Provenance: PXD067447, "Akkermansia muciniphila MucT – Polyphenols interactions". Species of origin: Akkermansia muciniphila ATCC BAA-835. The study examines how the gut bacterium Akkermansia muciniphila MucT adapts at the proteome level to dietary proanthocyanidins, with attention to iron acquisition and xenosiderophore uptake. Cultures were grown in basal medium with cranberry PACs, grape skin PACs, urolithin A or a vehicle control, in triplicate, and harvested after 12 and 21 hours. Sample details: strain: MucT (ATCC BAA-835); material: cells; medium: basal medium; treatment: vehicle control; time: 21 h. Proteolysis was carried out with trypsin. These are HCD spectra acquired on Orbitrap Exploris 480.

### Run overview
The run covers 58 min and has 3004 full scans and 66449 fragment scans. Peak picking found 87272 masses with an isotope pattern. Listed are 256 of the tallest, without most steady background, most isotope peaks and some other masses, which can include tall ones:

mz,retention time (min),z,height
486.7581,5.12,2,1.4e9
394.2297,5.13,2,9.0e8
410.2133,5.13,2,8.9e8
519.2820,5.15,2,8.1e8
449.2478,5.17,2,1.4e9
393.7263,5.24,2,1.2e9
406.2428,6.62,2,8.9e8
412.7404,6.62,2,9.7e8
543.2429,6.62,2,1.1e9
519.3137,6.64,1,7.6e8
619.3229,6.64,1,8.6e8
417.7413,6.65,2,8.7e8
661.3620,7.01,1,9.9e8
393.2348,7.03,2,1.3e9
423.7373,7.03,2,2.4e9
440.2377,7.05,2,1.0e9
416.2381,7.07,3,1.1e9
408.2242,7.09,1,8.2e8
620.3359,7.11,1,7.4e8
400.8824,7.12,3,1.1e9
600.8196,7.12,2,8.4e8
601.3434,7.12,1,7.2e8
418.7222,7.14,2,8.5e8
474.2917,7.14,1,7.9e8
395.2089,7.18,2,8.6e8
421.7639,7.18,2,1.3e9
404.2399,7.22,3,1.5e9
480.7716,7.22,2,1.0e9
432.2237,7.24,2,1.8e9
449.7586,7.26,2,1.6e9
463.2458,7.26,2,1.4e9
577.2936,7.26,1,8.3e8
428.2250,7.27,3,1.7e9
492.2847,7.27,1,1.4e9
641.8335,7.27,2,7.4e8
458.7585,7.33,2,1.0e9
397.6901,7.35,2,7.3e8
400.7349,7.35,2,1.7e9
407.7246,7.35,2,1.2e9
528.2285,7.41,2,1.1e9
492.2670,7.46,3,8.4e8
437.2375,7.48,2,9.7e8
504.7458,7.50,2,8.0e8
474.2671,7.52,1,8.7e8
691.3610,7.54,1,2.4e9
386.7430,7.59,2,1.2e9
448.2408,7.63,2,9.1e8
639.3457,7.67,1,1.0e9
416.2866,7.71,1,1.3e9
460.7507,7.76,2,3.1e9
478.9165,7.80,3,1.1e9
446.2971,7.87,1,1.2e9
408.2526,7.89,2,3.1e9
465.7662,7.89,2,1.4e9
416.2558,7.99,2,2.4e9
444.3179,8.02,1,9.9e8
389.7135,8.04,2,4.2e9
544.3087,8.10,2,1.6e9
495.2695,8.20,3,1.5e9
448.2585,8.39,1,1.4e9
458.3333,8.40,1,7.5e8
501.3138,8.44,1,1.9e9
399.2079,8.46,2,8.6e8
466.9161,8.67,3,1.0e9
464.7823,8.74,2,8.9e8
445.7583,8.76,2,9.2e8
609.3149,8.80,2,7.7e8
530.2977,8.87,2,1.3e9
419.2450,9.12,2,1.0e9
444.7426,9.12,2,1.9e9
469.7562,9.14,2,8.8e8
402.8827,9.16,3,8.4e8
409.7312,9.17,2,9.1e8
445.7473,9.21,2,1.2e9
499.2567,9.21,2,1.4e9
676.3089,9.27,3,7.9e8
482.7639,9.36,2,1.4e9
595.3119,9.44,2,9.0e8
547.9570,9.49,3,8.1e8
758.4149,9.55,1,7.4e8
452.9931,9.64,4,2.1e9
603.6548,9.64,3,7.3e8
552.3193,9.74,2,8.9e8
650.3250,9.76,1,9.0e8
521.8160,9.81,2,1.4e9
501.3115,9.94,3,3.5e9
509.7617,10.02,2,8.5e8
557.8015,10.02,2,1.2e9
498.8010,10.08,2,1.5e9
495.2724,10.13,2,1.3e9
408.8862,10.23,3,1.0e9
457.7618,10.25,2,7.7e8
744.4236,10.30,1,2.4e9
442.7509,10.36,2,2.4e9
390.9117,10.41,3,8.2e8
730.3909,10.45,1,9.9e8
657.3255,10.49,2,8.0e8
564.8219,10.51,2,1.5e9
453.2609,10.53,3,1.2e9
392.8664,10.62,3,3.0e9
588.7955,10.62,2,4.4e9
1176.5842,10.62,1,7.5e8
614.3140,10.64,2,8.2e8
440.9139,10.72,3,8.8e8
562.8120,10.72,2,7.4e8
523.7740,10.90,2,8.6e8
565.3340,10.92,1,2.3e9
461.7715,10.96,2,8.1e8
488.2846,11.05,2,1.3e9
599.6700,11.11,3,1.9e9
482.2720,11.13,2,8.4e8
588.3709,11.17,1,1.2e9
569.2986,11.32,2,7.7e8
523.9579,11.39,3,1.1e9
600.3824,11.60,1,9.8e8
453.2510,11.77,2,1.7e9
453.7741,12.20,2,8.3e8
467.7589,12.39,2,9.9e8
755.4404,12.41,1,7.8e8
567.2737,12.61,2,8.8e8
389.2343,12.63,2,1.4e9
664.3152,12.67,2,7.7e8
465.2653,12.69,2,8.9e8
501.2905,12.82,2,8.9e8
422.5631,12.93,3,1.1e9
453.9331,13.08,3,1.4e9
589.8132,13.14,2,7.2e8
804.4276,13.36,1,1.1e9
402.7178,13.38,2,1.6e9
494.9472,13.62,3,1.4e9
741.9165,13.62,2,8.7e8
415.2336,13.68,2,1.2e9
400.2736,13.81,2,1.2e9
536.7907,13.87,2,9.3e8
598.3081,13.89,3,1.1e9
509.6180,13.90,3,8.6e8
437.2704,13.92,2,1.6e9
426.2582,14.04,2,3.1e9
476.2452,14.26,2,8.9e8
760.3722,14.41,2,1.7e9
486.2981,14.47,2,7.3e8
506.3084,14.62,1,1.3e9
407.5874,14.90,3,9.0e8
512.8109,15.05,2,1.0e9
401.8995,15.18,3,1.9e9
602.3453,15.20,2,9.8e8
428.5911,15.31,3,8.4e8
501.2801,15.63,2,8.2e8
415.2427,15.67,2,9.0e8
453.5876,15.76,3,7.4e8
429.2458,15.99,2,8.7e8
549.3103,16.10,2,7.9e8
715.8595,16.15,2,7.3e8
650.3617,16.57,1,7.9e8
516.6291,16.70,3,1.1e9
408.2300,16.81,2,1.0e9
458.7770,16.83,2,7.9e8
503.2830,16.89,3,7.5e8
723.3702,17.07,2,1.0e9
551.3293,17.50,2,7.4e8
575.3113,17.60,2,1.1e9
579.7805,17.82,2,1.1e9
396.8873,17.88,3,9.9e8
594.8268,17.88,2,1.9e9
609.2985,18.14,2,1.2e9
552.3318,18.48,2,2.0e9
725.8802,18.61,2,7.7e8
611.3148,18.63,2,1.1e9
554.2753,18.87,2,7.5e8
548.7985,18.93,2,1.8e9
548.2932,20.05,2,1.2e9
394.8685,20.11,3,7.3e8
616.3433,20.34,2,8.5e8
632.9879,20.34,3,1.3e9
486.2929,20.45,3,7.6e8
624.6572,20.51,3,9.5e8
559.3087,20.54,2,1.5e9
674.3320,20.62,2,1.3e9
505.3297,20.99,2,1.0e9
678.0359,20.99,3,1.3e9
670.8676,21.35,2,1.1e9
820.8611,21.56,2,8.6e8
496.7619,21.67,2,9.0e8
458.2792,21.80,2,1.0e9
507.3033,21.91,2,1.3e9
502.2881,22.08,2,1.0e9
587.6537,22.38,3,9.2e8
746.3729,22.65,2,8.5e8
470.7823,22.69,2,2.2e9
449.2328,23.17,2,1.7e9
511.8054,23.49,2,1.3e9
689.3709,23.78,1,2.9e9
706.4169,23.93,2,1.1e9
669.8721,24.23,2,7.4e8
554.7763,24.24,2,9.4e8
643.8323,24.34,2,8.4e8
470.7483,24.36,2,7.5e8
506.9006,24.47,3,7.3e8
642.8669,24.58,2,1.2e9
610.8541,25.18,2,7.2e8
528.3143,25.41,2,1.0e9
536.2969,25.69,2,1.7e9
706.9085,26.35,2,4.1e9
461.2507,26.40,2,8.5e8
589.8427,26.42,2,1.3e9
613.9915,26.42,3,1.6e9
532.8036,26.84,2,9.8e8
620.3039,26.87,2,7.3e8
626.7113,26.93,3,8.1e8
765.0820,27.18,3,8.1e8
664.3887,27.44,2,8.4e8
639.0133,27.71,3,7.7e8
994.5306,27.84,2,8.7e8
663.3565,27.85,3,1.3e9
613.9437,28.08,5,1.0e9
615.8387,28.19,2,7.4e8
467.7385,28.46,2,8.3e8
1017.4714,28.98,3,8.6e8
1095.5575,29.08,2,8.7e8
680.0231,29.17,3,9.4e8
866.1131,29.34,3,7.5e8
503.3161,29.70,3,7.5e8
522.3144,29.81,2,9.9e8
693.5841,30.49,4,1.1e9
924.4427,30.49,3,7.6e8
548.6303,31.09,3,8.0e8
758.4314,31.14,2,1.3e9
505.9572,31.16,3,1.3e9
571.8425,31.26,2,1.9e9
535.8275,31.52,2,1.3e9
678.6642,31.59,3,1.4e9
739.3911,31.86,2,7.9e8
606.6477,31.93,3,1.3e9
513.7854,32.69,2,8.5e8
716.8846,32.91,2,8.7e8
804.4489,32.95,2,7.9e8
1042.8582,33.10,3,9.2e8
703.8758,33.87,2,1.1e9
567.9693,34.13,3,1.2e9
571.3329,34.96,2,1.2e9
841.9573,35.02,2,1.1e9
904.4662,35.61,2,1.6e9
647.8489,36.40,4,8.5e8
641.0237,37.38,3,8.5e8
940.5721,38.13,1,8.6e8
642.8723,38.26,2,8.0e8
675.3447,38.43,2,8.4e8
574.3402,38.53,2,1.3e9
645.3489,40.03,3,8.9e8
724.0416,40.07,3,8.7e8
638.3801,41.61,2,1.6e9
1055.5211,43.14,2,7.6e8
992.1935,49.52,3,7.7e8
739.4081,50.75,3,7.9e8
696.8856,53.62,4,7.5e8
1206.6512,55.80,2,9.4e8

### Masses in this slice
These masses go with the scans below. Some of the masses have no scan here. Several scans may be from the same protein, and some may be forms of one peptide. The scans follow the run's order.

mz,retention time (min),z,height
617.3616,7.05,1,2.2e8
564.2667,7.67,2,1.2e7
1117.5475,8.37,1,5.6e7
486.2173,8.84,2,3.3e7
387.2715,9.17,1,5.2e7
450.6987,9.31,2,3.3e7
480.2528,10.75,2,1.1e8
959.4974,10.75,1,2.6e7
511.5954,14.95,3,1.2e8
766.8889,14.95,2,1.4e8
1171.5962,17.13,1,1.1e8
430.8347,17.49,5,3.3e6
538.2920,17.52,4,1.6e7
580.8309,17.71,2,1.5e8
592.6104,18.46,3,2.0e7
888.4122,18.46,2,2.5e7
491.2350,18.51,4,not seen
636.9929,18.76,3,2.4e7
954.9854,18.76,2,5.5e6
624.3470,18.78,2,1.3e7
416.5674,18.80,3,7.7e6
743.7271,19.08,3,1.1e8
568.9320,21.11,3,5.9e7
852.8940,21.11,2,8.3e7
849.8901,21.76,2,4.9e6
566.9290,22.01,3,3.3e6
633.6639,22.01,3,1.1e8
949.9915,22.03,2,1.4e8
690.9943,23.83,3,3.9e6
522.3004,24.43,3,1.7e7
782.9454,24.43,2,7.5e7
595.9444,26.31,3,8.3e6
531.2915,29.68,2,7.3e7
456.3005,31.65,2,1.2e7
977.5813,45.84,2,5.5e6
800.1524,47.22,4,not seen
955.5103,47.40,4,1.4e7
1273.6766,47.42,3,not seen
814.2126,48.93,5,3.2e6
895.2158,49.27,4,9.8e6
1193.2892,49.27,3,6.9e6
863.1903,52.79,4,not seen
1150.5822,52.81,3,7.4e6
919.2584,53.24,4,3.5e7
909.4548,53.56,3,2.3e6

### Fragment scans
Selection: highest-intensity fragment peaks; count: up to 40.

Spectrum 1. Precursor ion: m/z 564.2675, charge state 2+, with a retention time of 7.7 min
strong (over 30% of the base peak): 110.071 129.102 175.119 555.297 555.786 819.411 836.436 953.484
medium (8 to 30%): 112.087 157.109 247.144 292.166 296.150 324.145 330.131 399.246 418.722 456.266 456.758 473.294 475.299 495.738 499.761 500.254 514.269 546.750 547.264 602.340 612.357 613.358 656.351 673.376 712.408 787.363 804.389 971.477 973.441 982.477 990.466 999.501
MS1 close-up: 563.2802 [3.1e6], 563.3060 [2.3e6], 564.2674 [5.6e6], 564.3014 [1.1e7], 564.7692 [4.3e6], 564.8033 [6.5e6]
Peptide call: HWGAGNC(pam)RR 0.35
Peak assignments: 110.071 -> imm(H); 112.087 -> imm(R-NH3); 157.109 -> y1-H2O; 175.119 -> y1; 296.150 -> a2; 324.145 -> b2; 495.738 -> y8^2; 787.363 -> y7-NH3; 804.389 -> y7; 973.441 -> y8-NH3; 990.466 -> y8

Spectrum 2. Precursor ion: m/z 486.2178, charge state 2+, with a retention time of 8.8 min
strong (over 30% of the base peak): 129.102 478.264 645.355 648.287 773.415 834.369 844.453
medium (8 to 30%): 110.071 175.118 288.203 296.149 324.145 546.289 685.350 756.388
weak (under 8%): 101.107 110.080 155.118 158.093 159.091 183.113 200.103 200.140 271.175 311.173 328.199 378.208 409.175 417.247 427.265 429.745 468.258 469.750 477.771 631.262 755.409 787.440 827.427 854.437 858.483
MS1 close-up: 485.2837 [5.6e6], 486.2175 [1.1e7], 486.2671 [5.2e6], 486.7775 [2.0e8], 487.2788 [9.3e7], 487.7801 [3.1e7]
Peptide call: HWGAGNC(pam)R 0.35
Peak assignments: 110.071 -> imm(H); 158.093 -> y1-NH3; 159.091 -> imm(W); 175.118 -> y1; 296.149 -> a2; 324.145 -> b2; 409.175 -> y7-NH3^2; 631.262 -> y6-NH3; 648.287 -> y6; 834.369 -> y7

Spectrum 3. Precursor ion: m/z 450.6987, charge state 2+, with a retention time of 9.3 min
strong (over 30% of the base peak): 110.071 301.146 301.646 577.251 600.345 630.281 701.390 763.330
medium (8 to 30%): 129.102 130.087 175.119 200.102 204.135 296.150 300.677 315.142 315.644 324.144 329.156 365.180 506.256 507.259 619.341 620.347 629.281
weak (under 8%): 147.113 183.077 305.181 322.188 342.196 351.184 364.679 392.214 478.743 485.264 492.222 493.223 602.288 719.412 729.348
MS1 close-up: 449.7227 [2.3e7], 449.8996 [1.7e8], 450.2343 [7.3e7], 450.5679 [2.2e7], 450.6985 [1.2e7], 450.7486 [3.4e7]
Peptide call: HWGAGNCR 0.90
Peak assignments: 110.071 -> imm(H); 175.119 -> y1; 296.150 -> a2; 324.144 -> b2; 577.251 -> y6; 763.330 -> y7
Looks chimeric with: GRDYHVINSTGK, charge 3, m/z 449.57; its peaks: 147.113 -> y1; 204.135 -> y2; 305.181 -> y3; 329.156 -> b3; 392.214 -> y4; 492.222 -> b4; 506.256 -> y5; 619.341 -> y6; 629.281 -> b5

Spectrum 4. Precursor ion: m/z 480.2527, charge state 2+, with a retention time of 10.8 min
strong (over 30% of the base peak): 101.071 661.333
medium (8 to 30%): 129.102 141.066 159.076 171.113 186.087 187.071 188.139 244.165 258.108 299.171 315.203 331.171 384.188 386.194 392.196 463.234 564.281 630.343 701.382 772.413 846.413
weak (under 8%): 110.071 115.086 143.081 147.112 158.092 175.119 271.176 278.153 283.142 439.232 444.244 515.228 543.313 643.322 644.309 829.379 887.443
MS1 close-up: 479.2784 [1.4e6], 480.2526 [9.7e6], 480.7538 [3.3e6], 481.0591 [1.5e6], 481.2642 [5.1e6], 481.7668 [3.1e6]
Peptide call: LGQPTANMK 0.99
Peak assignments: 101.071 -> imm(Q); 129.102 -> y1-H2O; 147.112 -> y1; 158.092 -> internal-GQ-CO; 171.113 -> b2; 186.087 -> internal-GQ; 271.176 -> a3; 278.153 -> y2; 283.142 -> internal-GQP; 299.171 -> b3; 331.171 -> y6^2; 384.188 -> internal-GQPT; 386.194 -> y7-H2O^2; 392.196 -> y3; 463.234 -> y4; 515.228 -> internal-PTANM; 564.281 -> y5; 643.322 -> y6-H2O; 644.309 -> y6-NH3; 661.333 -> y6; 829.379 -> y8-NH3; 846.413 -> y8

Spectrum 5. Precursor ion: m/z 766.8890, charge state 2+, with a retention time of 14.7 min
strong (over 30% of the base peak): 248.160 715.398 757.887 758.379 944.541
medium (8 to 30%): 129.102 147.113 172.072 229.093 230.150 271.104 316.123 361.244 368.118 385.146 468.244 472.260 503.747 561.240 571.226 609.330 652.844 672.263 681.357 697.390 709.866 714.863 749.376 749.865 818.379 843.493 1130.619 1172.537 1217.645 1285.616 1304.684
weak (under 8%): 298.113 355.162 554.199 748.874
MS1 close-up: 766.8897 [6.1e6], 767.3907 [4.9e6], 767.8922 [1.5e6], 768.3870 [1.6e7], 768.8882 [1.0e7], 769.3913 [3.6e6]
Peptide call: NGGSSWTKPQEITK 0.99
Peak assignments: 129.102 -> y1-H2O; 147.113 -> y1; 172.072 -> b2; 229.093 -> b3; 230.150 -> y2-H2O; 248.160 -> y2; 298.113 -> b4-H2O; 316.123 -> b4; 355.162 -> internal-PQE; 361.244 -> y3; 385.146 -> b5-H2O; 468.244 -> internal-PQEI; 571.226 -> b6-H2O; 609.330 -> y10^2; 652.844 -> y11^2; 681.357 -> y12^2; 697.390 -> y6-H2O; 709.866 -> y13^2; 715.398 -> y6; 757.887 -> precursor-H2O^2; 758.379 -> precursor-NH3^2; 818.379 -> b8; 843.493 -> y7; 944.541 -> y8; 1130.619 -> y9; 1172.537 -> b11; 1217.645 -> y10; 1285.616 -> b12; 1304.684 -> y11

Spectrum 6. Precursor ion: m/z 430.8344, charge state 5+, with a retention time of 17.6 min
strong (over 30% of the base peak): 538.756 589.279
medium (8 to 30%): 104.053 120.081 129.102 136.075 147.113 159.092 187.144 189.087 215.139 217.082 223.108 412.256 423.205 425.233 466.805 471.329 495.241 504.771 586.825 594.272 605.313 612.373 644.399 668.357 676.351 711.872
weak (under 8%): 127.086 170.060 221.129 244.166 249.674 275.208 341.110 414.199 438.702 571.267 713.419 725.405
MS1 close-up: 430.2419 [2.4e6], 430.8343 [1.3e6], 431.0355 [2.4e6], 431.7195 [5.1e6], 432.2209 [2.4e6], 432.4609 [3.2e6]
Peptide call: IKGQVAMSYDNGKTWPVKK 0.90
Peak assignments: 104.053 -> imm(M); 129.102 -> y1-H2O; 136.075 -> imm(Y); 147.113 -> y1; 159.092 -> imm(W); 275.208 -> y2; 471.329 -> y4; 538.756 -> b10-NH3^2; 586.825 -> y10^2; 668.357 -> y11^2; 711.872 -> y12^2

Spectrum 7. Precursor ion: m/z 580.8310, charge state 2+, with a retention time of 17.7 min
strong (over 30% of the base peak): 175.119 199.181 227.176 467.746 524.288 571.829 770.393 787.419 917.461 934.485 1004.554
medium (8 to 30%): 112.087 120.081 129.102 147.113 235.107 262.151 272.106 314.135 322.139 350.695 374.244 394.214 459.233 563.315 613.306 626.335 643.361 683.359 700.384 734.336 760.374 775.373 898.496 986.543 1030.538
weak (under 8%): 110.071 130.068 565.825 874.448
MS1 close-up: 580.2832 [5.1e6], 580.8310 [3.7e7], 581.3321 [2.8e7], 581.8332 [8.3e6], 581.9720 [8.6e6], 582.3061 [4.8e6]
Peptide call: ILFSGPSAGRR 0.50 or LLFSGPSAGRR 0.50
These differ only by I and L, which have the same mass.
Peak assignments under the best match: 112.087 -> imm(R-NH3); 120.081 -> imm(F); 175.119 -> y1; 199.181 -> a2; 227.176 -> b2; 235.107 -> internal-FS; 350.695 -> y7^2; 374.244 -> b3; 394.214 -> y8^2; 459.233 -> y9-NH3^2; 467.746 -> y9^2; 524.288 -> y10^2; 571.829 -> precursor-H2O^2; 626.335 -> y6-NH3; 643.361 -> y6; 683.359 -> y7-NH3; 700.384 -> y7; 770.393 -> y8-NH3; 787.419 -> y8; 917.461 -> y9-NH3; 934.485 -> y9; 986.543 -> b10; 1030.538 -> y10-NH3

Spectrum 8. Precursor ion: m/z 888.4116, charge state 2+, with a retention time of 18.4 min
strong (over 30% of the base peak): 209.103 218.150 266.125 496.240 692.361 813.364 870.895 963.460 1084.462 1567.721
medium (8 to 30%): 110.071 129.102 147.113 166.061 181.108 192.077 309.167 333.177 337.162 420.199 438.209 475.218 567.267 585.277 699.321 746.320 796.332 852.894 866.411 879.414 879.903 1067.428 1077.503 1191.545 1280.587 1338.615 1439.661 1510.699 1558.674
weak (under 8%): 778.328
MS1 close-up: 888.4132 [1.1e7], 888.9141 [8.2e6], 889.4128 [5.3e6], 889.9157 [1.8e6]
Peptide call: AHGATFNNPC(pam)PVYDAK 0.90
Peak assignments: 110.071 -> imm(H); 129.102 -> y1-H2O; 147.113 -> y1; 181.108 -> a2; 209.103 -> b2; 218.150 -> y2; 266.125 -> b3; 309.167 -> a4; 333.177 -> y3; 337.162 -> b4; 420.199 -> b5-H2O; 438.209 -> b5; 475.218 -> internal-PVYD; 496.240 -> y4; 567.267 -> b6-H2O; 585.277 -> b6; 692.361 -> y6; 699.321 -> b7; 746.320 -> internal-PC(pam)PVYD; 796.332 -> b8-NH3; 813.364 -> b8; 852.894 -> y15^2; 866.411 -> y7; 879.414 -> precursor-H2O^2; 879.903 -> precursor-NH3^2; 963.460 -> y8; 1067.428 -> b10-NH3; 1077.503 -> y9; 1084.462 -> b10; 1191.545 -> y10; 1280.587 -> b12; 1338.615 -> y11; 1439.661 -> y12; 1510.699 -> y13; 1558.674 -> b14; 1567.721 -> y14

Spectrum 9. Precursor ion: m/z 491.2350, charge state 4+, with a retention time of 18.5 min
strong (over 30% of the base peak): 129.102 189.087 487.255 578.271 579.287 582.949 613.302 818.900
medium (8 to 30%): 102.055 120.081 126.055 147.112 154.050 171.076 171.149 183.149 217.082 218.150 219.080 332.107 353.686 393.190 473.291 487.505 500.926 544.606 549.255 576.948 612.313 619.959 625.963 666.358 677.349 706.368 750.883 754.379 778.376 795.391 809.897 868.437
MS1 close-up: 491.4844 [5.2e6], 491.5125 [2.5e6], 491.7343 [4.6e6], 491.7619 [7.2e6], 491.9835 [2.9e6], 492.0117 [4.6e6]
Peptide call: AHGATFNNPCPVYDAKTR 0.60
Peak assignments: 120.081 -> imm(F)

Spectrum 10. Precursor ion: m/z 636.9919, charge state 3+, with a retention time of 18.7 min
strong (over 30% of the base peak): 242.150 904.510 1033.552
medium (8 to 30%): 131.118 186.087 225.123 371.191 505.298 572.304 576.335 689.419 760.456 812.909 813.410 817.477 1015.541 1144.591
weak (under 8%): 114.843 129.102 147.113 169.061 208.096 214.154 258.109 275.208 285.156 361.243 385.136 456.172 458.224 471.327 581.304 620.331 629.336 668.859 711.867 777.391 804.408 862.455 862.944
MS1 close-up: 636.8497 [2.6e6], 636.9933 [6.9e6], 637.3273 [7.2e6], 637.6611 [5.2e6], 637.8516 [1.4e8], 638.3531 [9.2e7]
Relative to scan 6, the neutral mass is about 241.18 Da lighter. Recurring here: that scan's y1, y2, y4 and y12^2.
Peptide call: GQVAMSYDNGKTWPVKK 0.90
Peak assignments: 129.102 -> y1-H2O; 147.113 -> y1; 169.061 -> b2-NH3; 186.087 -> b2; 275.208 -> y2; 285.156 -> b3; 471.327 -> y4; 711.867 -> y12^2; 777.391 -> y13^2; 804.408 -> y14-NH3^2; 812.909 -> y14^2; 813.410 -> y14^2 iso1; 862.455 -> y15^2
Looks chimeric with: LQESGALAGSTLK, charge 2, m/z 637.85; its peaks: 242.150 -> b2; 361.243 -> y3; 371.191 -> b3; 458.224 -> b4; 505.298 -> y5; 576.335 -> y6; 689.419 -> y7; 760.456 -> y8; 817.477 -> y9; 904.510 -> y10; 1033.552 -> y11

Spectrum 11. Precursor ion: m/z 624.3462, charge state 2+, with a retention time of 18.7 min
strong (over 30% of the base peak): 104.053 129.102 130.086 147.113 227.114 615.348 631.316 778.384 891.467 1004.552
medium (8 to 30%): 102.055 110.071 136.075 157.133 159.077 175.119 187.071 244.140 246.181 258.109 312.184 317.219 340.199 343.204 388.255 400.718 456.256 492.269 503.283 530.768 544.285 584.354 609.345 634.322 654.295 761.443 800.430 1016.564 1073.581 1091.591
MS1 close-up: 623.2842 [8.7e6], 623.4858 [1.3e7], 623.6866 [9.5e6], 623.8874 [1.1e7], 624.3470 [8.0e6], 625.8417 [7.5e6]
Peptide call: SRILFSGPSAGR 0.50 or SRLLFSGPSAGR 0.50
These differ only by I and L, which have the same mass.
Peak assignments under the best match: 175.119 -> y1; 227.114 -> b2-NH3; 244.140 -> b2; 340.199 -> b3-NH3; 544.285 -> y6; 631.316 -> y7; 778.384 -> y8; 891.467 -> y9; 1004.552 -> y10; 1073.581 -> b11

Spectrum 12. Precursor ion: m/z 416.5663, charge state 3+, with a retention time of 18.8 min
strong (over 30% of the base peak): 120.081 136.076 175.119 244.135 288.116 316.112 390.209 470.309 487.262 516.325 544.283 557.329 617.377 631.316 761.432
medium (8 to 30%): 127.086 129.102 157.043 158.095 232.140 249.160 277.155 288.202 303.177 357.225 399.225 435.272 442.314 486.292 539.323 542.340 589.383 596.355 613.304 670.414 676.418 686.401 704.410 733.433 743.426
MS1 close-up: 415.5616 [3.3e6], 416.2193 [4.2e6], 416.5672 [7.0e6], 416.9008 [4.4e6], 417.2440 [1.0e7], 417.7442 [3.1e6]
Peptide call: SRILFSGPSAGR 0.50 or SRLLFSGPSAGR 0.50
These differ only by I and L, which have the same mass.
Peak assignments under the best match: 120.081 -> imm(F); 158.095 -> y1-NH3; 175.119 -> y1; 232.140 -> y2; 244.135 -> y5^2; 303.177 -> y3; 357.225 -> b3; 390.209 -> y4; 442.314 -> a4; 470.309 -> b4; 487.262 -> y5; 544.283 -> y6; 589.383 -> a5; 613.304 -> y7-H2O; 617.377 -> b5; 631.316 -> y7; 676.418 -> a6; 686.401 -> b6-H2O; 704.410 -> b6; 733.433 -> a7; 743.426 -> b7-H2O; 761.432 -> b7

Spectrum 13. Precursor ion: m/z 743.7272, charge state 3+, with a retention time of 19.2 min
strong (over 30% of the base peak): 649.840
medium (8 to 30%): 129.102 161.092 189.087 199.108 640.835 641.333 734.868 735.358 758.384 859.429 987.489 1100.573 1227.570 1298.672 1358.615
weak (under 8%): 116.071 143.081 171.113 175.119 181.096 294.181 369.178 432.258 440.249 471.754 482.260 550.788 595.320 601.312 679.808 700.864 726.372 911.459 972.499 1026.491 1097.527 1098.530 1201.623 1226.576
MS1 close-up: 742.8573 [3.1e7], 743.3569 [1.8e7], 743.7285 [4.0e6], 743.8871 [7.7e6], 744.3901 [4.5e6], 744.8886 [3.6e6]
Peptide call: TTKRPSGVDIMASGPNAGTQLK 0.60
Peak assignments: 129.102 -> y1-H2O; 471.754 -> b9^2; 972.499 -> y10
Looks chimeric with: STPTLQTYYREK, charge 2, m/z 743.88; its peaks: 189.087 -> b2; 432.258 -> y3; 595.320 -> y4; 758.384 -> y5; 859.429 -> y6; 987.489 -> y7; 1100.573 -> y8; 1201.623 -> y9; 1298.672 -> y10

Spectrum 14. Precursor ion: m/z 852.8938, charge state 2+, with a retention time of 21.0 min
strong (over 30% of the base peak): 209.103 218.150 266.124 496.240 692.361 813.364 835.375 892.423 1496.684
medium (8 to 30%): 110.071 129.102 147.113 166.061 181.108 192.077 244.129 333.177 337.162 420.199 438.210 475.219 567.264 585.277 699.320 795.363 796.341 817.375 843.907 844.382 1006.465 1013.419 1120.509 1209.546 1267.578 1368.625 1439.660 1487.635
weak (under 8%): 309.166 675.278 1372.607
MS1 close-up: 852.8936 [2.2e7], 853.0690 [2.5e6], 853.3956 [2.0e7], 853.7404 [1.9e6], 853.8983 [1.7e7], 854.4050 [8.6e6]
Compared with scan 8, the neutral mass is about 71.04 Da lighter. Shared peaks include scan 8's b6, b7, b8, y1, y2, y3, y4 and y6. Shifted by that mass: that scan's b10 to 1013.419, b12 to 1209.546, b14 to 1487.635, y7 to 795.363, y8 to 892.423.
Peptide call: AHGATFNNPCPVYDAK 0.99
Peak assignments: 110.071 -> imm(H); 129.102 -> y1-H2O; 147.113 -> y1; 181.108 -> a2; 209.103 -> b2; 218.150 -> y2; 266.124 -> b3; 309.166 -> a4; 333.177 -> y3; 337.162 -> b4; 420.199 -> b5-H2O; 438.210 -> b5; 475.219 -> internal-PVYD; 496.240 -> y4; 567.264 -> b6-H2O; 585.277 -> b6; 675.278 -> internal-PCPVYD; 692.361 -> y6; 699.320 -> b7; 795.363 -> y7; 796.341 -> b8-NH3; 813.364 -> b8; 817.375 -> y15^2; 844.382 -> precursor-NH3^2; 892.423 -> y8; 1006.465 -> y9; 1013.419 -> b10; 1120.509 -> y10; 1209.546 -> b12; 1267.578 -> y11; 1368.625 -> y12; 1372.607 -> b13; 1439.660 -> y13; 1487.635 -> b14; 1496.684 -> y14

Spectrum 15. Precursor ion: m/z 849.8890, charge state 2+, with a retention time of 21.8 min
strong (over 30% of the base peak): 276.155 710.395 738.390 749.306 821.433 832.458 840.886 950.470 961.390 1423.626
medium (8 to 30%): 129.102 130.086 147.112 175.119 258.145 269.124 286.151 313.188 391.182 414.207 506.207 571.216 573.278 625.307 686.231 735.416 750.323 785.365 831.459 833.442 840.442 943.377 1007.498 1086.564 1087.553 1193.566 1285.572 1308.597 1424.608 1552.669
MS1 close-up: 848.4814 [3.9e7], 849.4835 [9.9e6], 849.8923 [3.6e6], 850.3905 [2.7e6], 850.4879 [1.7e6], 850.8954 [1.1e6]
Peptide call: ERQPNIPDGWDDEK 0.99
Peak assignments: 129.102 -> y1-H2O; 130.086 -> y1-NH3; 147.112 -> y1; 258.145 -> y2-H2O; 269.124 -> b2-NH3; 276.155 -> y2; 286.151 -> b2; 391.182 -> y3; 414.207 -> b3; 506.207 -> y4; 571.216 -> internal-PDGWD; 625.307 -> b5; 710.395 -> a6; 738.390 -> b6; 749.306 -> y6; 785.365 -> y13^2; 840.886 -> precursor-H2O^2; 943.377 -> y8-H2O; 950.470 -> b8; 961.390 -> y8; 1007.498 -> b9; 1193.566 -> b10; 1285.572 -> y11; 1308.597 -> b11; 1423.626 -> b12; 1552.669 -> b13

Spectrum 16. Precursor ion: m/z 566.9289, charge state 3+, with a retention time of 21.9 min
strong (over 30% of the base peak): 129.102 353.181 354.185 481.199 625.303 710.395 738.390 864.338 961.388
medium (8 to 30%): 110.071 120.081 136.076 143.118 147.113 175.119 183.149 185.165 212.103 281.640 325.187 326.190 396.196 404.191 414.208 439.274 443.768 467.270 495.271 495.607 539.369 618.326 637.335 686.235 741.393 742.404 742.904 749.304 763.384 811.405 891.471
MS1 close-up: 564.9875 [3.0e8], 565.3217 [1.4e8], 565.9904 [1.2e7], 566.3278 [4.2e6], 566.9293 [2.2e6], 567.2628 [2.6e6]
The same neutral mass as scan 15, in a different charge state and at about the same time. Recurring here: that scan's b3, b5, b6, y1, y6 and y8.
Peptide call: ERQPNIPDGWDDEK 0.90
Peak assignments: 129.102 -> y1-H2O; 147.113 -> y1; 325.187 -> internal-PNI; 396.196 -> b3-H2O; 414.208 -> b3; 481.199 -> y8^2; 625.303 -> b5; 710.395 -> a6; 738.390 -> b6; 749.304 -> y6; 864.338 -> y7; 961.388 -> y8

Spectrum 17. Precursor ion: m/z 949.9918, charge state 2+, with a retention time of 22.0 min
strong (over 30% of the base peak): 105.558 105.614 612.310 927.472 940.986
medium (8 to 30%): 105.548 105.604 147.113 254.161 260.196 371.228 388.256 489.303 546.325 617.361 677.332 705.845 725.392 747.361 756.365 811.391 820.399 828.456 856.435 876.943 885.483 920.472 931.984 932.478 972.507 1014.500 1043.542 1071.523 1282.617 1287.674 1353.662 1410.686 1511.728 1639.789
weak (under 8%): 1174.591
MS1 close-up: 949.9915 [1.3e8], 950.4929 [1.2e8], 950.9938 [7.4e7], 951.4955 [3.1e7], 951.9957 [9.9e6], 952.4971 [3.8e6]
Peptide call: RPSGVDIMASGPNAGTQLK 0.99
Peak assignments: 147.113 -> y1; 254.161 -> b2; 260.196 -> y2; 371.228 -> y3-NH3; 388.256 -> y3; 489.303 -> y4; 546.325 -> y5; 612.310 -> b6; 617.361 -> y6; 677.332 -> b14^2; 705.845 -> b15^2; 725.392 -> b7; 747.361 -> b16-H2O^2; 756.365 -> b16^2; 811.391 -> b17-H2O^2; 820.399 -> b17^2; 828.456 -> y8; 856.435 -> b8; 876.943 -> b18^2; 885.483 -> y9; 927.472 -> b9; 940.986 -> precursor-H2O^2; 972.507 -> y10; 1014.500 -> b10; 1043.542 -> y11; 1071.523 -> b11; 1174.591 -> y12; 1282.617 -> b13; 1287.674 -> y13; 1353.662 -> b14; 1410.686 -> b15; 1511.728 -> b16; 1639.789 -> b17

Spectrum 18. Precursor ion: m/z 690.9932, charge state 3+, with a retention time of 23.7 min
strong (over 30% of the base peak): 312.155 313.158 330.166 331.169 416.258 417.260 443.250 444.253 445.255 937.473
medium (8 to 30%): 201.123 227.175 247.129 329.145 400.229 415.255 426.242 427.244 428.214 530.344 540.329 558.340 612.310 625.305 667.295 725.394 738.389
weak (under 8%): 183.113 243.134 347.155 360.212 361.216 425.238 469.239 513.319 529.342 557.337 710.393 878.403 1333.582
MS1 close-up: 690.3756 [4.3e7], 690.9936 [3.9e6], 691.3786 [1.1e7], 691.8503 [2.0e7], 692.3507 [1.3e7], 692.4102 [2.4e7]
Compared with scan 16, this peptide measures about 372.19 Da heavier. Recurring here: that scan's b5 and b6. Moved by the same mass, divided by the ion's charge: that scan's y8 to 1333.582 (y11 here), y8^2 to 667.295 (y11^2 here).
Peptide call: ERQPNIPDGWDDEKCIR 0.60
Peak assignments: 247.129 -> b4-H2O^2; 313.158 -> b5^2; 625.305 -> b5; 667.295 -> y11^2; 710.393 -> a6; 738.389 -> b6; 878.403 -> y7; 1333.582 -> y11
Looks chimeric with: TSGTVPDLPDPAGR, charge 2, m/z 691.85; its peaks: 347.155 -> b4; 400.229 -> y4; 612.310 -> y6; 725.394 -> y7; 937.473 -> y9

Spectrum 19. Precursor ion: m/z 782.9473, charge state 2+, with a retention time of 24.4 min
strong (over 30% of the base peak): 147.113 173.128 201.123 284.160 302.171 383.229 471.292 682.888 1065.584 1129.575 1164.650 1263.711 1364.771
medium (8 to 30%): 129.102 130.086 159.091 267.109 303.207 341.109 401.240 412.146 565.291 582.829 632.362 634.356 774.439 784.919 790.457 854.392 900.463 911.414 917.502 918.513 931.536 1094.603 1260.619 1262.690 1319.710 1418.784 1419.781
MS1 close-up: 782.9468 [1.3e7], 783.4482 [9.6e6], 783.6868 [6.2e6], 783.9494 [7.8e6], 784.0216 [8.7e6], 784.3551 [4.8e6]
Peptide call: TVTVVFQRYPAGVK 0.99
Peak assignments: 129.102 -> y1-H2O; 130.086 -> y1-NH3; 147.113 -> y1; 173.128 -> a2; 201.123 -> b2; 284.160 -> b3-H2O; 302.171 -> b3; 383.229 -> b4-H2O; 401.240 -> b4; 471.292 -> y5; 582.829 -> y10^2; 632.362 -> y11^2; 634.356 -> y6; 682.888 -> y12^2; 774.439 -> precursor-NH3^2; 790.457 -> y7; 918.513 -> y8; 931.536 -> b8; 1065.584 -> y9; 1094.603 -> b9; 1164.650 -> y10; 1262.690 -> b11; 1263.711 -> y11; 1319.710 -> b12; 1364.771 -> y12; 1418.784 -> b13; 1419.781 -> b13 iso1

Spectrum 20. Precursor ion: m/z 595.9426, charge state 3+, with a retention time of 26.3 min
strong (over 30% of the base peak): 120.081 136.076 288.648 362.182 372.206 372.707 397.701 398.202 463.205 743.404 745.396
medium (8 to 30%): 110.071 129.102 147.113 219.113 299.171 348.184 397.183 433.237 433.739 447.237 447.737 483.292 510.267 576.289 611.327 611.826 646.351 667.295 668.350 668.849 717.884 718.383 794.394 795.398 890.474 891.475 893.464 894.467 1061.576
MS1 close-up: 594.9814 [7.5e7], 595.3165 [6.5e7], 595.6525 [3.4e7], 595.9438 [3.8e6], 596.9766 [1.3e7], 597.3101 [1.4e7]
Peptide call: QPNIPDGWDDEKCIR 0.60
Peak assignments: 667.295 -> y11^2
Looks chimeric with: HTSHLFAVFPGNQISK, charge 3, m/z 594.98; its peaks: 147.113 -> y1; 463.205 -> b4; 576.289 -> b5; 646.351 -> y6; 743.404 -> y7; 794.394 -> b7; 890.474 -> y8; 893.464 -> b8

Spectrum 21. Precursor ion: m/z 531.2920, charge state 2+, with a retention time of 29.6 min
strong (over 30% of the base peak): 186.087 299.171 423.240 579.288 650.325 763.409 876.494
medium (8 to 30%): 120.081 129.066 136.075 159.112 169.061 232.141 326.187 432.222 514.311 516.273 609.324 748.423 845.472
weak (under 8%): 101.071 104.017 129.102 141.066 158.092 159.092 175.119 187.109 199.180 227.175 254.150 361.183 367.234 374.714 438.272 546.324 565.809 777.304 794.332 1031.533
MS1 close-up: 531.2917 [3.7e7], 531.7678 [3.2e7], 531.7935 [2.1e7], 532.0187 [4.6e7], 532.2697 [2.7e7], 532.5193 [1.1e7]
Peptide call: GQLLAFAEGR 0.99
Peak assignments: 101.071 -> imm(Q); 120.081 -> imm(F); 158.092 -> a2; 169.061 -> b2-NH3; 175.119 -> y1; 186.087 -> b2; 199.180 -> internal-LL-CO; 227.175 -> internal-LL; 232.141 -> y2; 299.171 -> b3; 361.183 -> y3; 432.222 -> y4; 579.288 -> y5; 650.325 -> y6; 763.409 -> y7; 876.494 -> y8
Looks chimeric with: AGAWMNYLSVGEPPHGGKPR, charge 4, m/z 531.77; its peaks: 129.066 -> b2; 514.311 -> y5; 748.423 -> y7; 794.332 -> b7; 845.472 -> y8; 1031.533 -> y10

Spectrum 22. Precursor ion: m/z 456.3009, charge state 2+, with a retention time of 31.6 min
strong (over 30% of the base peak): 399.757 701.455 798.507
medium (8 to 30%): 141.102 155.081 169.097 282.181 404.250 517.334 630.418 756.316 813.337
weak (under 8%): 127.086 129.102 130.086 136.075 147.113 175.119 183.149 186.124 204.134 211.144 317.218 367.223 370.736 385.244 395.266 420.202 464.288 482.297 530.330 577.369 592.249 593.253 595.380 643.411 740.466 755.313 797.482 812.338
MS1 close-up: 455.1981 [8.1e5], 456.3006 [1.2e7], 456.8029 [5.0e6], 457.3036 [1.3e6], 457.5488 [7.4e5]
Peptide call: IPALLSIGK 0.99
Peak assignments: 129.102 -> y1-H2O; 130.086 -> y1-NH3; 141.102 -> internal-PA-CO; 147.113 -> y1; 169.097 -> internal-PA; 183.149 -> a2; 186.124 -> y2-H2O; 204.134 -> y2; 211.144 -> b2; 282.181 -> b3; 317.218 -> y3; 385.244 -> internal-ALLS; 395.266 -> b4; 399.757 -> y8^2; 404.250 -> y4; 482.297 -> internal-PALLS; 517.334 -> y5; 577.369 -> b6-H2O; 595.380 -> b6; 630.418 -> y6; 701.455 -> y7; 798.507 -> y8

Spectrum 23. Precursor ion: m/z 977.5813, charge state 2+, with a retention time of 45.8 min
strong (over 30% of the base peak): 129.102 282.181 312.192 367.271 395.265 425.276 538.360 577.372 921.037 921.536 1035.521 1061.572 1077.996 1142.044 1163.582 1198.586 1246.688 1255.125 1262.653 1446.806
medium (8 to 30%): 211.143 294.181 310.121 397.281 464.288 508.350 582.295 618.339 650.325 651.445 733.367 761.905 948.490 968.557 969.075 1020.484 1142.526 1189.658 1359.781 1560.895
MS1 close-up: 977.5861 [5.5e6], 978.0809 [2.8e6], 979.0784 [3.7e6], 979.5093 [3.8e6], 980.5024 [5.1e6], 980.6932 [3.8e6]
Compared with scan 22, the neutral mass is about 1042.56 Da heavier. Shared peaks include scan 22's b2, b3 and b4. Moved by the same mass, divided by the ion's charge: scan 22's y1 to 1189.658 (y11 here), y2 to 1246.688 (y12 here), y3 to 1359.781 (y13 here), y4 to 1446.806 (y14 here), y8^2 to 921.037 (y18^2 here).
Peptide call: IPALLSIGKGQLLAFAEGR 0.99
Peak assignments: 211.143 -> b2; 282.181 -> b3; 367.271 -> a4; 395.265 -> b4; 508.350 -> b5; 577.372 -> b6-H2O; 650.325 -> y6; 921.037 -> y18^2; 921.536 -> y18^2 iso1; 1061.572 -> y10; 1189.658 -> y11; 1246.688 -> y12; 1359.781 -> y13; 1446.806 -> y14

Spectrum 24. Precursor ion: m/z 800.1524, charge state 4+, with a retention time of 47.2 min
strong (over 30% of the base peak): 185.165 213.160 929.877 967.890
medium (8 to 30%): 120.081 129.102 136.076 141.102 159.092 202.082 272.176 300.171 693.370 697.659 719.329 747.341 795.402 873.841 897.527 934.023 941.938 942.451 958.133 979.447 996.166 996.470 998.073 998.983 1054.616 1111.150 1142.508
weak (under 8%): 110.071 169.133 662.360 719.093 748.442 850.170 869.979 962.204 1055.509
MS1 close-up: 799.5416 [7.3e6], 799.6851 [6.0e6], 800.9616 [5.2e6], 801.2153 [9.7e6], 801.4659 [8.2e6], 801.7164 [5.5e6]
Peptide call: LVIPMNEGPFGKWVISC(pam)IYSDDGGKSWK 0.30
Peak assignments: 120.081 -> imm(F); 129.102 -> y1-H2O; 136.076 -> imm(Y); 159.092 -> imm(W); 185.165 -> a2; 213.160 -> b2; 662.360 -> y6; 979.447 -> y9; 1142.508 -> y10

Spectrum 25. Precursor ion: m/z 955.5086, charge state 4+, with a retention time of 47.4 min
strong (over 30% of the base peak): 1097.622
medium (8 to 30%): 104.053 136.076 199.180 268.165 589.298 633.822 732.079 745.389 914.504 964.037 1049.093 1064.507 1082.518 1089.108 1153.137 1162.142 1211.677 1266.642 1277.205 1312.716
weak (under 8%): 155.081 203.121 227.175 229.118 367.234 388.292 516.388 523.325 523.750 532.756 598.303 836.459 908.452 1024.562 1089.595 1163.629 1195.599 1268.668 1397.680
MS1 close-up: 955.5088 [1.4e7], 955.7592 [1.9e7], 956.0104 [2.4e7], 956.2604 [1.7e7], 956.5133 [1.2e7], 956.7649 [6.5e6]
Peptide call: LLGEGGFAYSSLAMVEPGIVGVLYEENQEHIKKLK 0.90
Peak assignments: 104.053 -> imm(M); 136.076 -> imm(Y); 155.081 -> internal-PG; 199.180 -> a2; 227.175 -> b2; 229.118 -> internal-VE; 268.165 -> internal-PGI; 367.234 -> internal-PGIV; 388.292 -> y3; 516.388 -> y4; 523.325 -> internal-PGIVGV; 732.079 -> y19^3; 745.389 -> b8; 836.459 -> y13^2; 908.452 -> b9; 914.504 -> y15^2; 964.037 -> y16^2; 1049.093 -> y18^2; 1064.507 -> b11-H2O; 1082.518 -> b11; 1089.108 -> y19-NH3^2; 1097.622 -> y19^2; 1153.137 -> y20-H2O^2; 1162.142 -> y20^2; 1195.599 -> b12; 1211.677 -> y21^2; 1266.642 -> b13; 1268.668 -> y22-NH3^2; 1277.205 -> y22^2; 1312.716 -> y23^2; 1397.680 -> b14

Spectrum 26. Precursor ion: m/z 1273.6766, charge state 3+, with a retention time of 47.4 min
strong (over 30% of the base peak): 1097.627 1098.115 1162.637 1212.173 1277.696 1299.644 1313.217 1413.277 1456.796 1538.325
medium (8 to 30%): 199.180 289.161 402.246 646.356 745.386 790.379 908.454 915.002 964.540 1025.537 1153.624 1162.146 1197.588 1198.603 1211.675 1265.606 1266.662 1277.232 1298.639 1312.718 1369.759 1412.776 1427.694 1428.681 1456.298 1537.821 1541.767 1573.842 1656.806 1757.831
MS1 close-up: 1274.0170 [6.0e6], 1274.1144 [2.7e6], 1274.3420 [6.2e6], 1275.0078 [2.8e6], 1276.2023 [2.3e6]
The same neutral mass as scan 25, at another charge and at about the same time. Shared peaks include that scan's b8, b9, b13, y19^2, y20^2, y21^2 and y23^2.
Peptide call: LLGEGGFAYSSLAMVEPGIVGVLYEENQEHIKKLK 0.60
Peak assignments: 199.180 -> a2; 745.386 -> b8; 908.454 -> b9; 1097.627 -> y19^2; 1153.624 -> y20-NH3^2; 1162.146 -> y20^2; 1162.637 -> y20^2 iso1; 1211.675 -> y21^2; 1212.173 -> y21^2 iso1; 1266.662 -> b13; 1312.718 -> y23^2; 1313.217 -> y23^2 iso1; 1412.776 -> y25^2; 1413.277 -> y25^2 iso1; 1456.298 -> y26^2; 1456.796 -> y26^2 iso1; 1537.821 -> y27^2
Looks chimeric with: TMAGTSQLTDLETGDFSEFILNR, charge 2, m/z 1273.60; its peaks: 402.246 -> y3; 790.379 -> b8; 1298.639 -> y11; 1427.694 -> y12

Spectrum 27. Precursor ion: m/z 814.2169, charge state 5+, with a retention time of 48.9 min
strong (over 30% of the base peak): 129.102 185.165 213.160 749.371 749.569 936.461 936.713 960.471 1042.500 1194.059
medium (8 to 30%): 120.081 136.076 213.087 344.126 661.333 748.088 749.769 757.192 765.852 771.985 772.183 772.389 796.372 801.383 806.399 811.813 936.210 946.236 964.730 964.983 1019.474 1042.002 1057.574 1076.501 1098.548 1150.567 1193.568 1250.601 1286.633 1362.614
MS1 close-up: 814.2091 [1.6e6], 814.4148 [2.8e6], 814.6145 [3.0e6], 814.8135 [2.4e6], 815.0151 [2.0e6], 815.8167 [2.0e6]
Peptide call: LVIPMNEGPFGKWVISCIYSDDGGKSWKLGQPTANMK 0.60
Peak assignments: 120.081 -> imm(F); 129.102 -> y1-H2O; 136.076 -> imm(Y); 185.165 -> a2; 213.160 -> b2; 661.333 -> y6; 960.471 -> y18^2; 1042.002 -> y19^2; 1042.500 -> y19^2 iso1; 1193.568 -> y22^2

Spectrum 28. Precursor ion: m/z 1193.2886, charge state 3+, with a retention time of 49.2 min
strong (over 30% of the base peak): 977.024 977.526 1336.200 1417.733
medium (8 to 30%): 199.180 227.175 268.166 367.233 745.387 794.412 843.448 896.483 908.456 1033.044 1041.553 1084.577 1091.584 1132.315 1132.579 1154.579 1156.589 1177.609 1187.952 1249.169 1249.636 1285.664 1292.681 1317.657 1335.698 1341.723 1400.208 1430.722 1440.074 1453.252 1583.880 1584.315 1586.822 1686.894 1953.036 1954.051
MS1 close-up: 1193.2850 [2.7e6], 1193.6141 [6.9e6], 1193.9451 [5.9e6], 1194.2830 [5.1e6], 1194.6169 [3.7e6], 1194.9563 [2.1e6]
Against scan 25, this peptide measures about 241.16 Da lighter. Shared peaks include that scan's b2, b8 and b9. Moved by the same mass, divided by the ion's charge: that scan's y16^2 to 843.448 (y14^2 here), y19^2 to 977.024 (y17^2 here), y20^2 to 1041.553 (y18^2 here).
Peptide call: LLGEGGFAYSSLAMVEPGIVGVLYEENQEHIKK 0.90
Peak assignments: 199.180 -> a2; 227.175 -> b2; 268.166 -> internal-PGI; 367.233 -> internal-PGIV; 745.387 -> b8; 843.448 -> y14^2; 896.483 -> y7; 908.456 -> b9; 977.024 -> y17^2; 977.526 -> y17^2 iso1; 1033.044 -> y18-NH3^2; 1041.553 -> y18^2; 1154.579 -> y9; 1156.589 -> y20^2; 1177.609 -> b12-H2O; 1317.657 -> y10; 1335.698 -> y24^2; 1336.200 -> y24^2 iso1; 1430.722 -> y11; 1586.822 -> y13; 1953.036 -> y17; 1954.051 -> y17 iso1

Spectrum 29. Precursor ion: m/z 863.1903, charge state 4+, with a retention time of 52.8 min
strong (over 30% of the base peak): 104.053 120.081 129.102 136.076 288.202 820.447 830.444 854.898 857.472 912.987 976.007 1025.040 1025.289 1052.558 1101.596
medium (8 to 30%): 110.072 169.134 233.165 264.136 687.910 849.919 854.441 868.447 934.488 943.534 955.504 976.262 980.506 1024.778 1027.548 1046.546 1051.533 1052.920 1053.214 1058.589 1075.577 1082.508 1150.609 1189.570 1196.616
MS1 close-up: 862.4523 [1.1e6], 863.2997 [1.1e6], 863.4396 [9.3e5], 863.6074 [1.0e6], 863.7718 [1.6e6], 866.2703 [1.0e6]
Peptide call: LLGEGGFAYSSLAMVEPGIVGVLYEENQEHIK 0.60
Peak assignments: 104.053 -> imm(M); 110.072 -> imm(H); 120.081 -> imm(F); 129.102 -> y1-H2O; 136.076 -> imm(Y); 912.987 -> y16^2; 1082.508 -> b11; 1189.570 -> y9

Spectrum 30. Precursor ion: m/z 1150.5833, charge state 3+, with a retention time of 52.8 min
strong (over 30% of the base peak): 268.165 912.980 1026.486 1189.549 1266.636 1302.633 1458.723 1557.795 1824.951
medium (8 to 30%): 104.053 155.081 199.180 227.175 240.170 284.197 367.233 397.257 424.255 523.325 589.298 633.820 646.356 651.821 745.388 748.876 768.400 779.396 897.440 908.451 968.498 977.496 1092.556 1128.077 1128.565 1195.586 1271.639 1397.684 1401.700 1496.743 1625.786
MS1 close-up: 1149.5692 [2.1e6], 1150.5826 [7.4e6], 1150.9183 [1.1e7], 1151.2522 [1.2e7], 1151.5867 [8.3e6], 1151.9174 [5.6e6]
Against scan 28, this peptide measures about 128.12 Da lighter. Recurring here: scan 28's b2, b8 and b9. Moved by the same mass, divided by the ion's charge: scan 28's y9 to 1026.486 (y8 here), y10 to 1189.549 (y9 here), y11 to 1302.633 (y10 here), y13 to 1458.723 (y12 here), y14^2 to 779.396 (y13^2 here).
Peptide call: LLGEGGFAYSSLAMVEPGIVGVLYEENQEHIK 0.99
Peak assignments: 104.053 -> imm(M); 155.081 -> internal-PG; 199.180 -> a2; 227.175 -> b2; 268.165 -> internal-PGI; 284.197 -> b3; 367.233 -> internal-PGIV; 397.257 -> y3; 424.255 -> internal-PGIVG; 523.325 -> internal-PGIVGV; 651.821 -> y10^2; 745.388 -> b8; 768.400 -> y6; 779.396 -> y13^2; 897.440 -> y7; 908.451 -> b9; 912.980 -> y16^2; 968.498 -> y17-H2O^2; 977.496 -> y17^2; 1026.486 -> y8; 1092.556 -> y19^2; 1128.077 -> y20^2; 1189.549 -> y9; 1266.636 -> b13; 1271.639 -> y23^2; 1302.633 -> y10; 1397.684 -> b14; 1401.700 -> y11; 1458.723 -> y12; 1496.743 -> b15; 1557.795 -> y13; 1625.786 -> b16; 1824.951 -> y16

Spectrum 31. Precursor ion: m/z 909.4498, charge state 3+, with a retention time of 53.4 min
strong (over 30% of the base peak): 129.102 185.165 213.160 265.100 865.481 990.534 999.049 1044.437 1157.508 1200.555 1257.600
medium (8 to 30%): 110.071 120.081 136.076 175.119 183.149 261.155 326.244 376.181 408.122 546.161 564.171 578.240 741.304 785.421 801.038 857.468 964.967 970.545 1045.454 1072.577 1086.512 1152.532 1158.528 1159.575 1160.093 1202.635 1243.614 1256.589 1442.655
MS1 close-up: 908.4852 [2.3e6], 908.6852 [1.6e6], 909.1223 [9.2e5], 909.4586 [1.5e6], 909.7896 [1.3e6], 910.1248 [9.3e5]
Peptide call: LVIPMNEGPFGKWVISCIYSDDGGK at M+1 0.85
Peak assignments: 120.081 -> imm(F); 129.102 -> y1-H2O; 136.076 -> imm(Y); 185.165 -> a2; 213.160 -> b2; 261.155 -> y3; 326.244 -> b3; 376.181 -> y4; 578.240 -> y6; 741.304 -> y7; 964.967 -> y18^2; 1044.437 -> y10; 1086.512 -> y20^2; 1157.508 -> y11; 1200.555 -> y22^2; 1256.589 -> y12; 1257.600 -> y12 iso1; 1442.655 -> y13

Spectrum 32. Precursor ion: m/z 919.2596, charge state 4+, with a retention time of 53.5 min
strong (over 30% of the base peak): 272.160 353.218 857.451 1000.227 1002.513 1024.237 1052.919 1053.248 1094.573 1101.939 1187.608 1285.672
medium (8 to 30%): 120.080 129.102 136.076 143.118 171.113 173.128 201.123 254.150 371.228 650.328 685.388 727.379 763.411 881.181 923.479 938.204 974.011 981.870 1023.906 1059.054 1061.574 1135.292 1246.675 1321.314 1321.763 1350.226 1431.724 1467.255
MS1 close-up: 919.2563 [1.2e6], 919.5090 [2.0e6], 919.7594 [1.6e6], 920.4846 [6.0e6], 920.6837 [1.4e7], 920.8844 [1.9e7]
Compared with scan 23, this peptide measures about 1719.86 Da heavier. Shared peaks include scan 23's y6, y10 and y12.
Peptide call: AVTVFSAGEGNPYASIRIPALLSIGKGQLLAFAEGR 0.90
Peak assignments: 120.080 -> imm(F); 136.076 -> imm(Y); 143.118 -> a2; 171.113 -> b2; 254.150 -> b3-H2O; 272.160 -> b3; 353.218 -> b4-H2O; 371.228 -> b4; 650.328 -> y6; 763.411 -> y7; 881.181 -> y25^3; 938.204 -> y27^3; 1000.227 -> y29^3; 1023.906 -> y30^3; 1024.237 -> y30^3 iso1; 1052.919 -> y31^3; 1053.248 -> y31^3 iso1; 1061.574 -> y10; 1101.939 -> y32^3; 1246.675 -> y12

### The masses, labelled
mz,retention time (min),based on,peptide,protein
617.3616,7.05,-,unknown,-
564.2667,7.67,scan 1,HWGAGNC(pam)RR (only a guess),"exo-alpha-sialidase (B2UPI5), if the peptide is right"
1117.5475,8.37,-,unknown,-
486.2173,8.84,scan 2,HWGAGNC(pam)R (only a guess),"exo-alpha-sialidase (B2UPI5), if the peptide is right"
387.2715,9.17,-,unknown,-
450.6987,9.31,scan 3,HWGAGNCR,exo-alpha-sialidase (B2UPI5)
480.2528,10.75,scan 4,LGQPTANMK,exo-alpha-sialidase (B2UPI5)
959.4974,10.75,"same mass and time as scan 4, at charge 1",LGQPTANMK,exo-alpha-sialidase (B2UPI5)
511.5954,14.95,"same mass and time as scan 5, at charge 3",NGGSSWTKPQEITK,exo-alpha-sialidase (B2UPI5)
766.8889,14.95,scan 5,NGGSSWTKPQEITK,exo-alpha-sialidase (B2UPI5)
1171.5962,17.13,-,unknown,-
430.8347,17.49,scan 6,IKGQVAMSYDNGKTWPVKK,exo-alpha-sialidase (B2UPI5)
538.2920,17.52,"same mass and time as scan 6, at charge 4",IKGQVAMSYDNGKTWPVKK,exo-alpha-sialidase (B2UPI5)
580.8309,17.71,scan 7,ILFSGPSAGRR (I or L uncertain),exo-alpha-sialidase (B2UPI5)
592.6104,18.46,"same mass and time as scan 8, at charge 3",AHGATFNNPC(pam)PVYDAK,exo-alpha-sialidase (B2UPI5)
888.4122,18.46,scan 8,AHGATFNNPC(pam)PVYDAK,exo-alpha-sialidase (B2UPI5)
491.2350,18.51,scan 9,AHGATFNNPCPVYDAKTR (uncertain),"exo-alpha-sialidase (B2UPI5), if the peptide is right"
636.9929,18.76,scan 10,GQVAMSYDNGKTWPVKK,exo-alpha-sialidase (B2UPI5)
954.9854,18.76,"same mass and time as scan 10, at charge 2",GQVAMSYDNGKTWPVKK,exo-alpha-sialidase (B2UPI5)
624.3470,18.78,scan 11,SRILFSGPSAGR (I or L uncertain),exo-alpha-sialidase (B2UPI5)
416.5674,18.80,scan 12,SRILFSGPSAGR (I or L uncertain),exo-alpha-sialidase (B2UPI5)
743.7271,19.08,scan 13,TTKRPSGVDIMASGPNAGTQLK (uncertain),"exo-alpha-sialidase (B2UPI5), if the peptide is right"
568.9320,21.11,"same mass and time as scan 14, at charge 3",AHGATFNNPCPVYDAK,exo-alpha-sialidase (B2UPI5)
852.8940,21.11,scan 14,AHGATFNNPCPVYDAK,exo-alpha-sialidase (B2UPI5)
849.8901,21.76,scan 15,ERQPNIPDGWDDEK,exo-alpha-sialidase (B2UPI5)
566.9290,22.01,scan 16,ERQPNIPDGWDDEK,exo-alpha-sialidase (B2UPI5)
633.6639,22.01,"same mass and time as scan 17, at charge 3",RPSGVDIMASGPNAGTQLK,exo-alpha-sialidase (B2UPI5)
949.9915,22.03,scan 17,RPSGVDIMASGPNAGTQLK,exo-alpha-sialidase (B2UPI5)
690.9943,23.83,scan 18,ERQPNIPDGWDDEKCIR (uncertain),"exo-alpha-sialidase (B2UPI5), if the peptide is right"
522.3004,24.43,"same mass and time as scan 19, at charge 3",TVTVVFQRYPAGVK,exo-alpha-sialidase (B2UPI5)
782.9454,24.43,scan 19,TVTVVFQRYPAGVK,exo-alpha-sialidase (B2UPI5)
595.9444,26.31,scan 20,QPNIPDGWDDEKCIR (uncertain),"exo-alpha-sialidase (B2UPI5), if the peptide is right"
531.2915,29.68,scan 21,GQLLAFAEGR,exo-alpha-sialidase (B2UPI5)
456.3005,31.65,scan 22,IPALLSIGK,exo-alpha-sialidase (B2UPI5)
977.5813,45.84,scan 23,IPALLSIGKGQLLAFAEGR,exo-alpha-sialidase (B2UPI5)
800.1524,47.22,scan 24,LVIPMNEGPFGKWVISC(pam)IYSDDGGKSWK (only a guess),"exo-alpha-sialidase (B2UPI5), if the peptide is right"
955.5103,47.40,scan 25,LLGEGGFAYSSLAMVEPGIVGVLYEENQEHIKKLK,exo-alpha-sialidase (B2UPI5)
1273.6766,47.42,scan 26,LLGEGGFAYSSLAMVEPGIVGVLYEENQEHIKKLK (uncertain),"exo-alpha-sialidase (B2UPI5), if the peptide is right"
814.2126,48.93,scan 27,LVIPMNEGPFGKWVISCIYSDDGGKSWKLGQPTANMK (uncertain),"exo-alpha-sialidase (B2UPI5), if the peptide is right"
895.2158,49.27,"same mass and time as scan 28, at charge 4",LLGEGGFAYSSLAMVEPGIVGVLYEENQEHIKK,exo-alpha-sialidase (B2UPI5)
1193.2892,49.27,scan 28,LLGEGGFAYSSLAMVEPGIVGVLYEENQEHIKK,exo-alpha-sialidase (B2UPI5)
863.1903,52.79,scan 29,LLGEGGFAYSSLAMVEPGIVGVLYEENQEHIK (uncertain),"exo-alpha-sialidase (B2UPI5), if the peptide is right"
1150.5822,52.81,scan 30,LLGEGGFAYSSLAMVEPGIVGVLYEENQEHIK,exo-alpha-sialidase (B2UPI5)
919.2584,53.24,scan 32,AVTVFSAGEGNPYASIRIPALLSIGKGQLLAFAEGR,exo-alpha-sialidase (B2UPI5)
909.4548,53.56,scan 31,LVIPMNEGPFGKWVISCIYSDDGGK at M+1,exo-alpha-sialidase (B2UPI5)

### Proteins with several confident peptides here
- Scans 3, 4, 5, 6, 7, 8, 10, 11, 12, 14, 15, 16, 17, 19, 21, 22, 23, 25, 28, 30, 31 and 32: 19 peptides of exo-alpha-sialidase (Amuc_0625, B2UPI5). These scans cover residues 50-85, 117-132, 135-162, 173-186, 190-208, 216-240, 244-252, 274-281 and 326-392 of its 419 residues. Scans 1, 2, 9, 13, 18, 20, 24, 26, 27 and 29 may belong here too.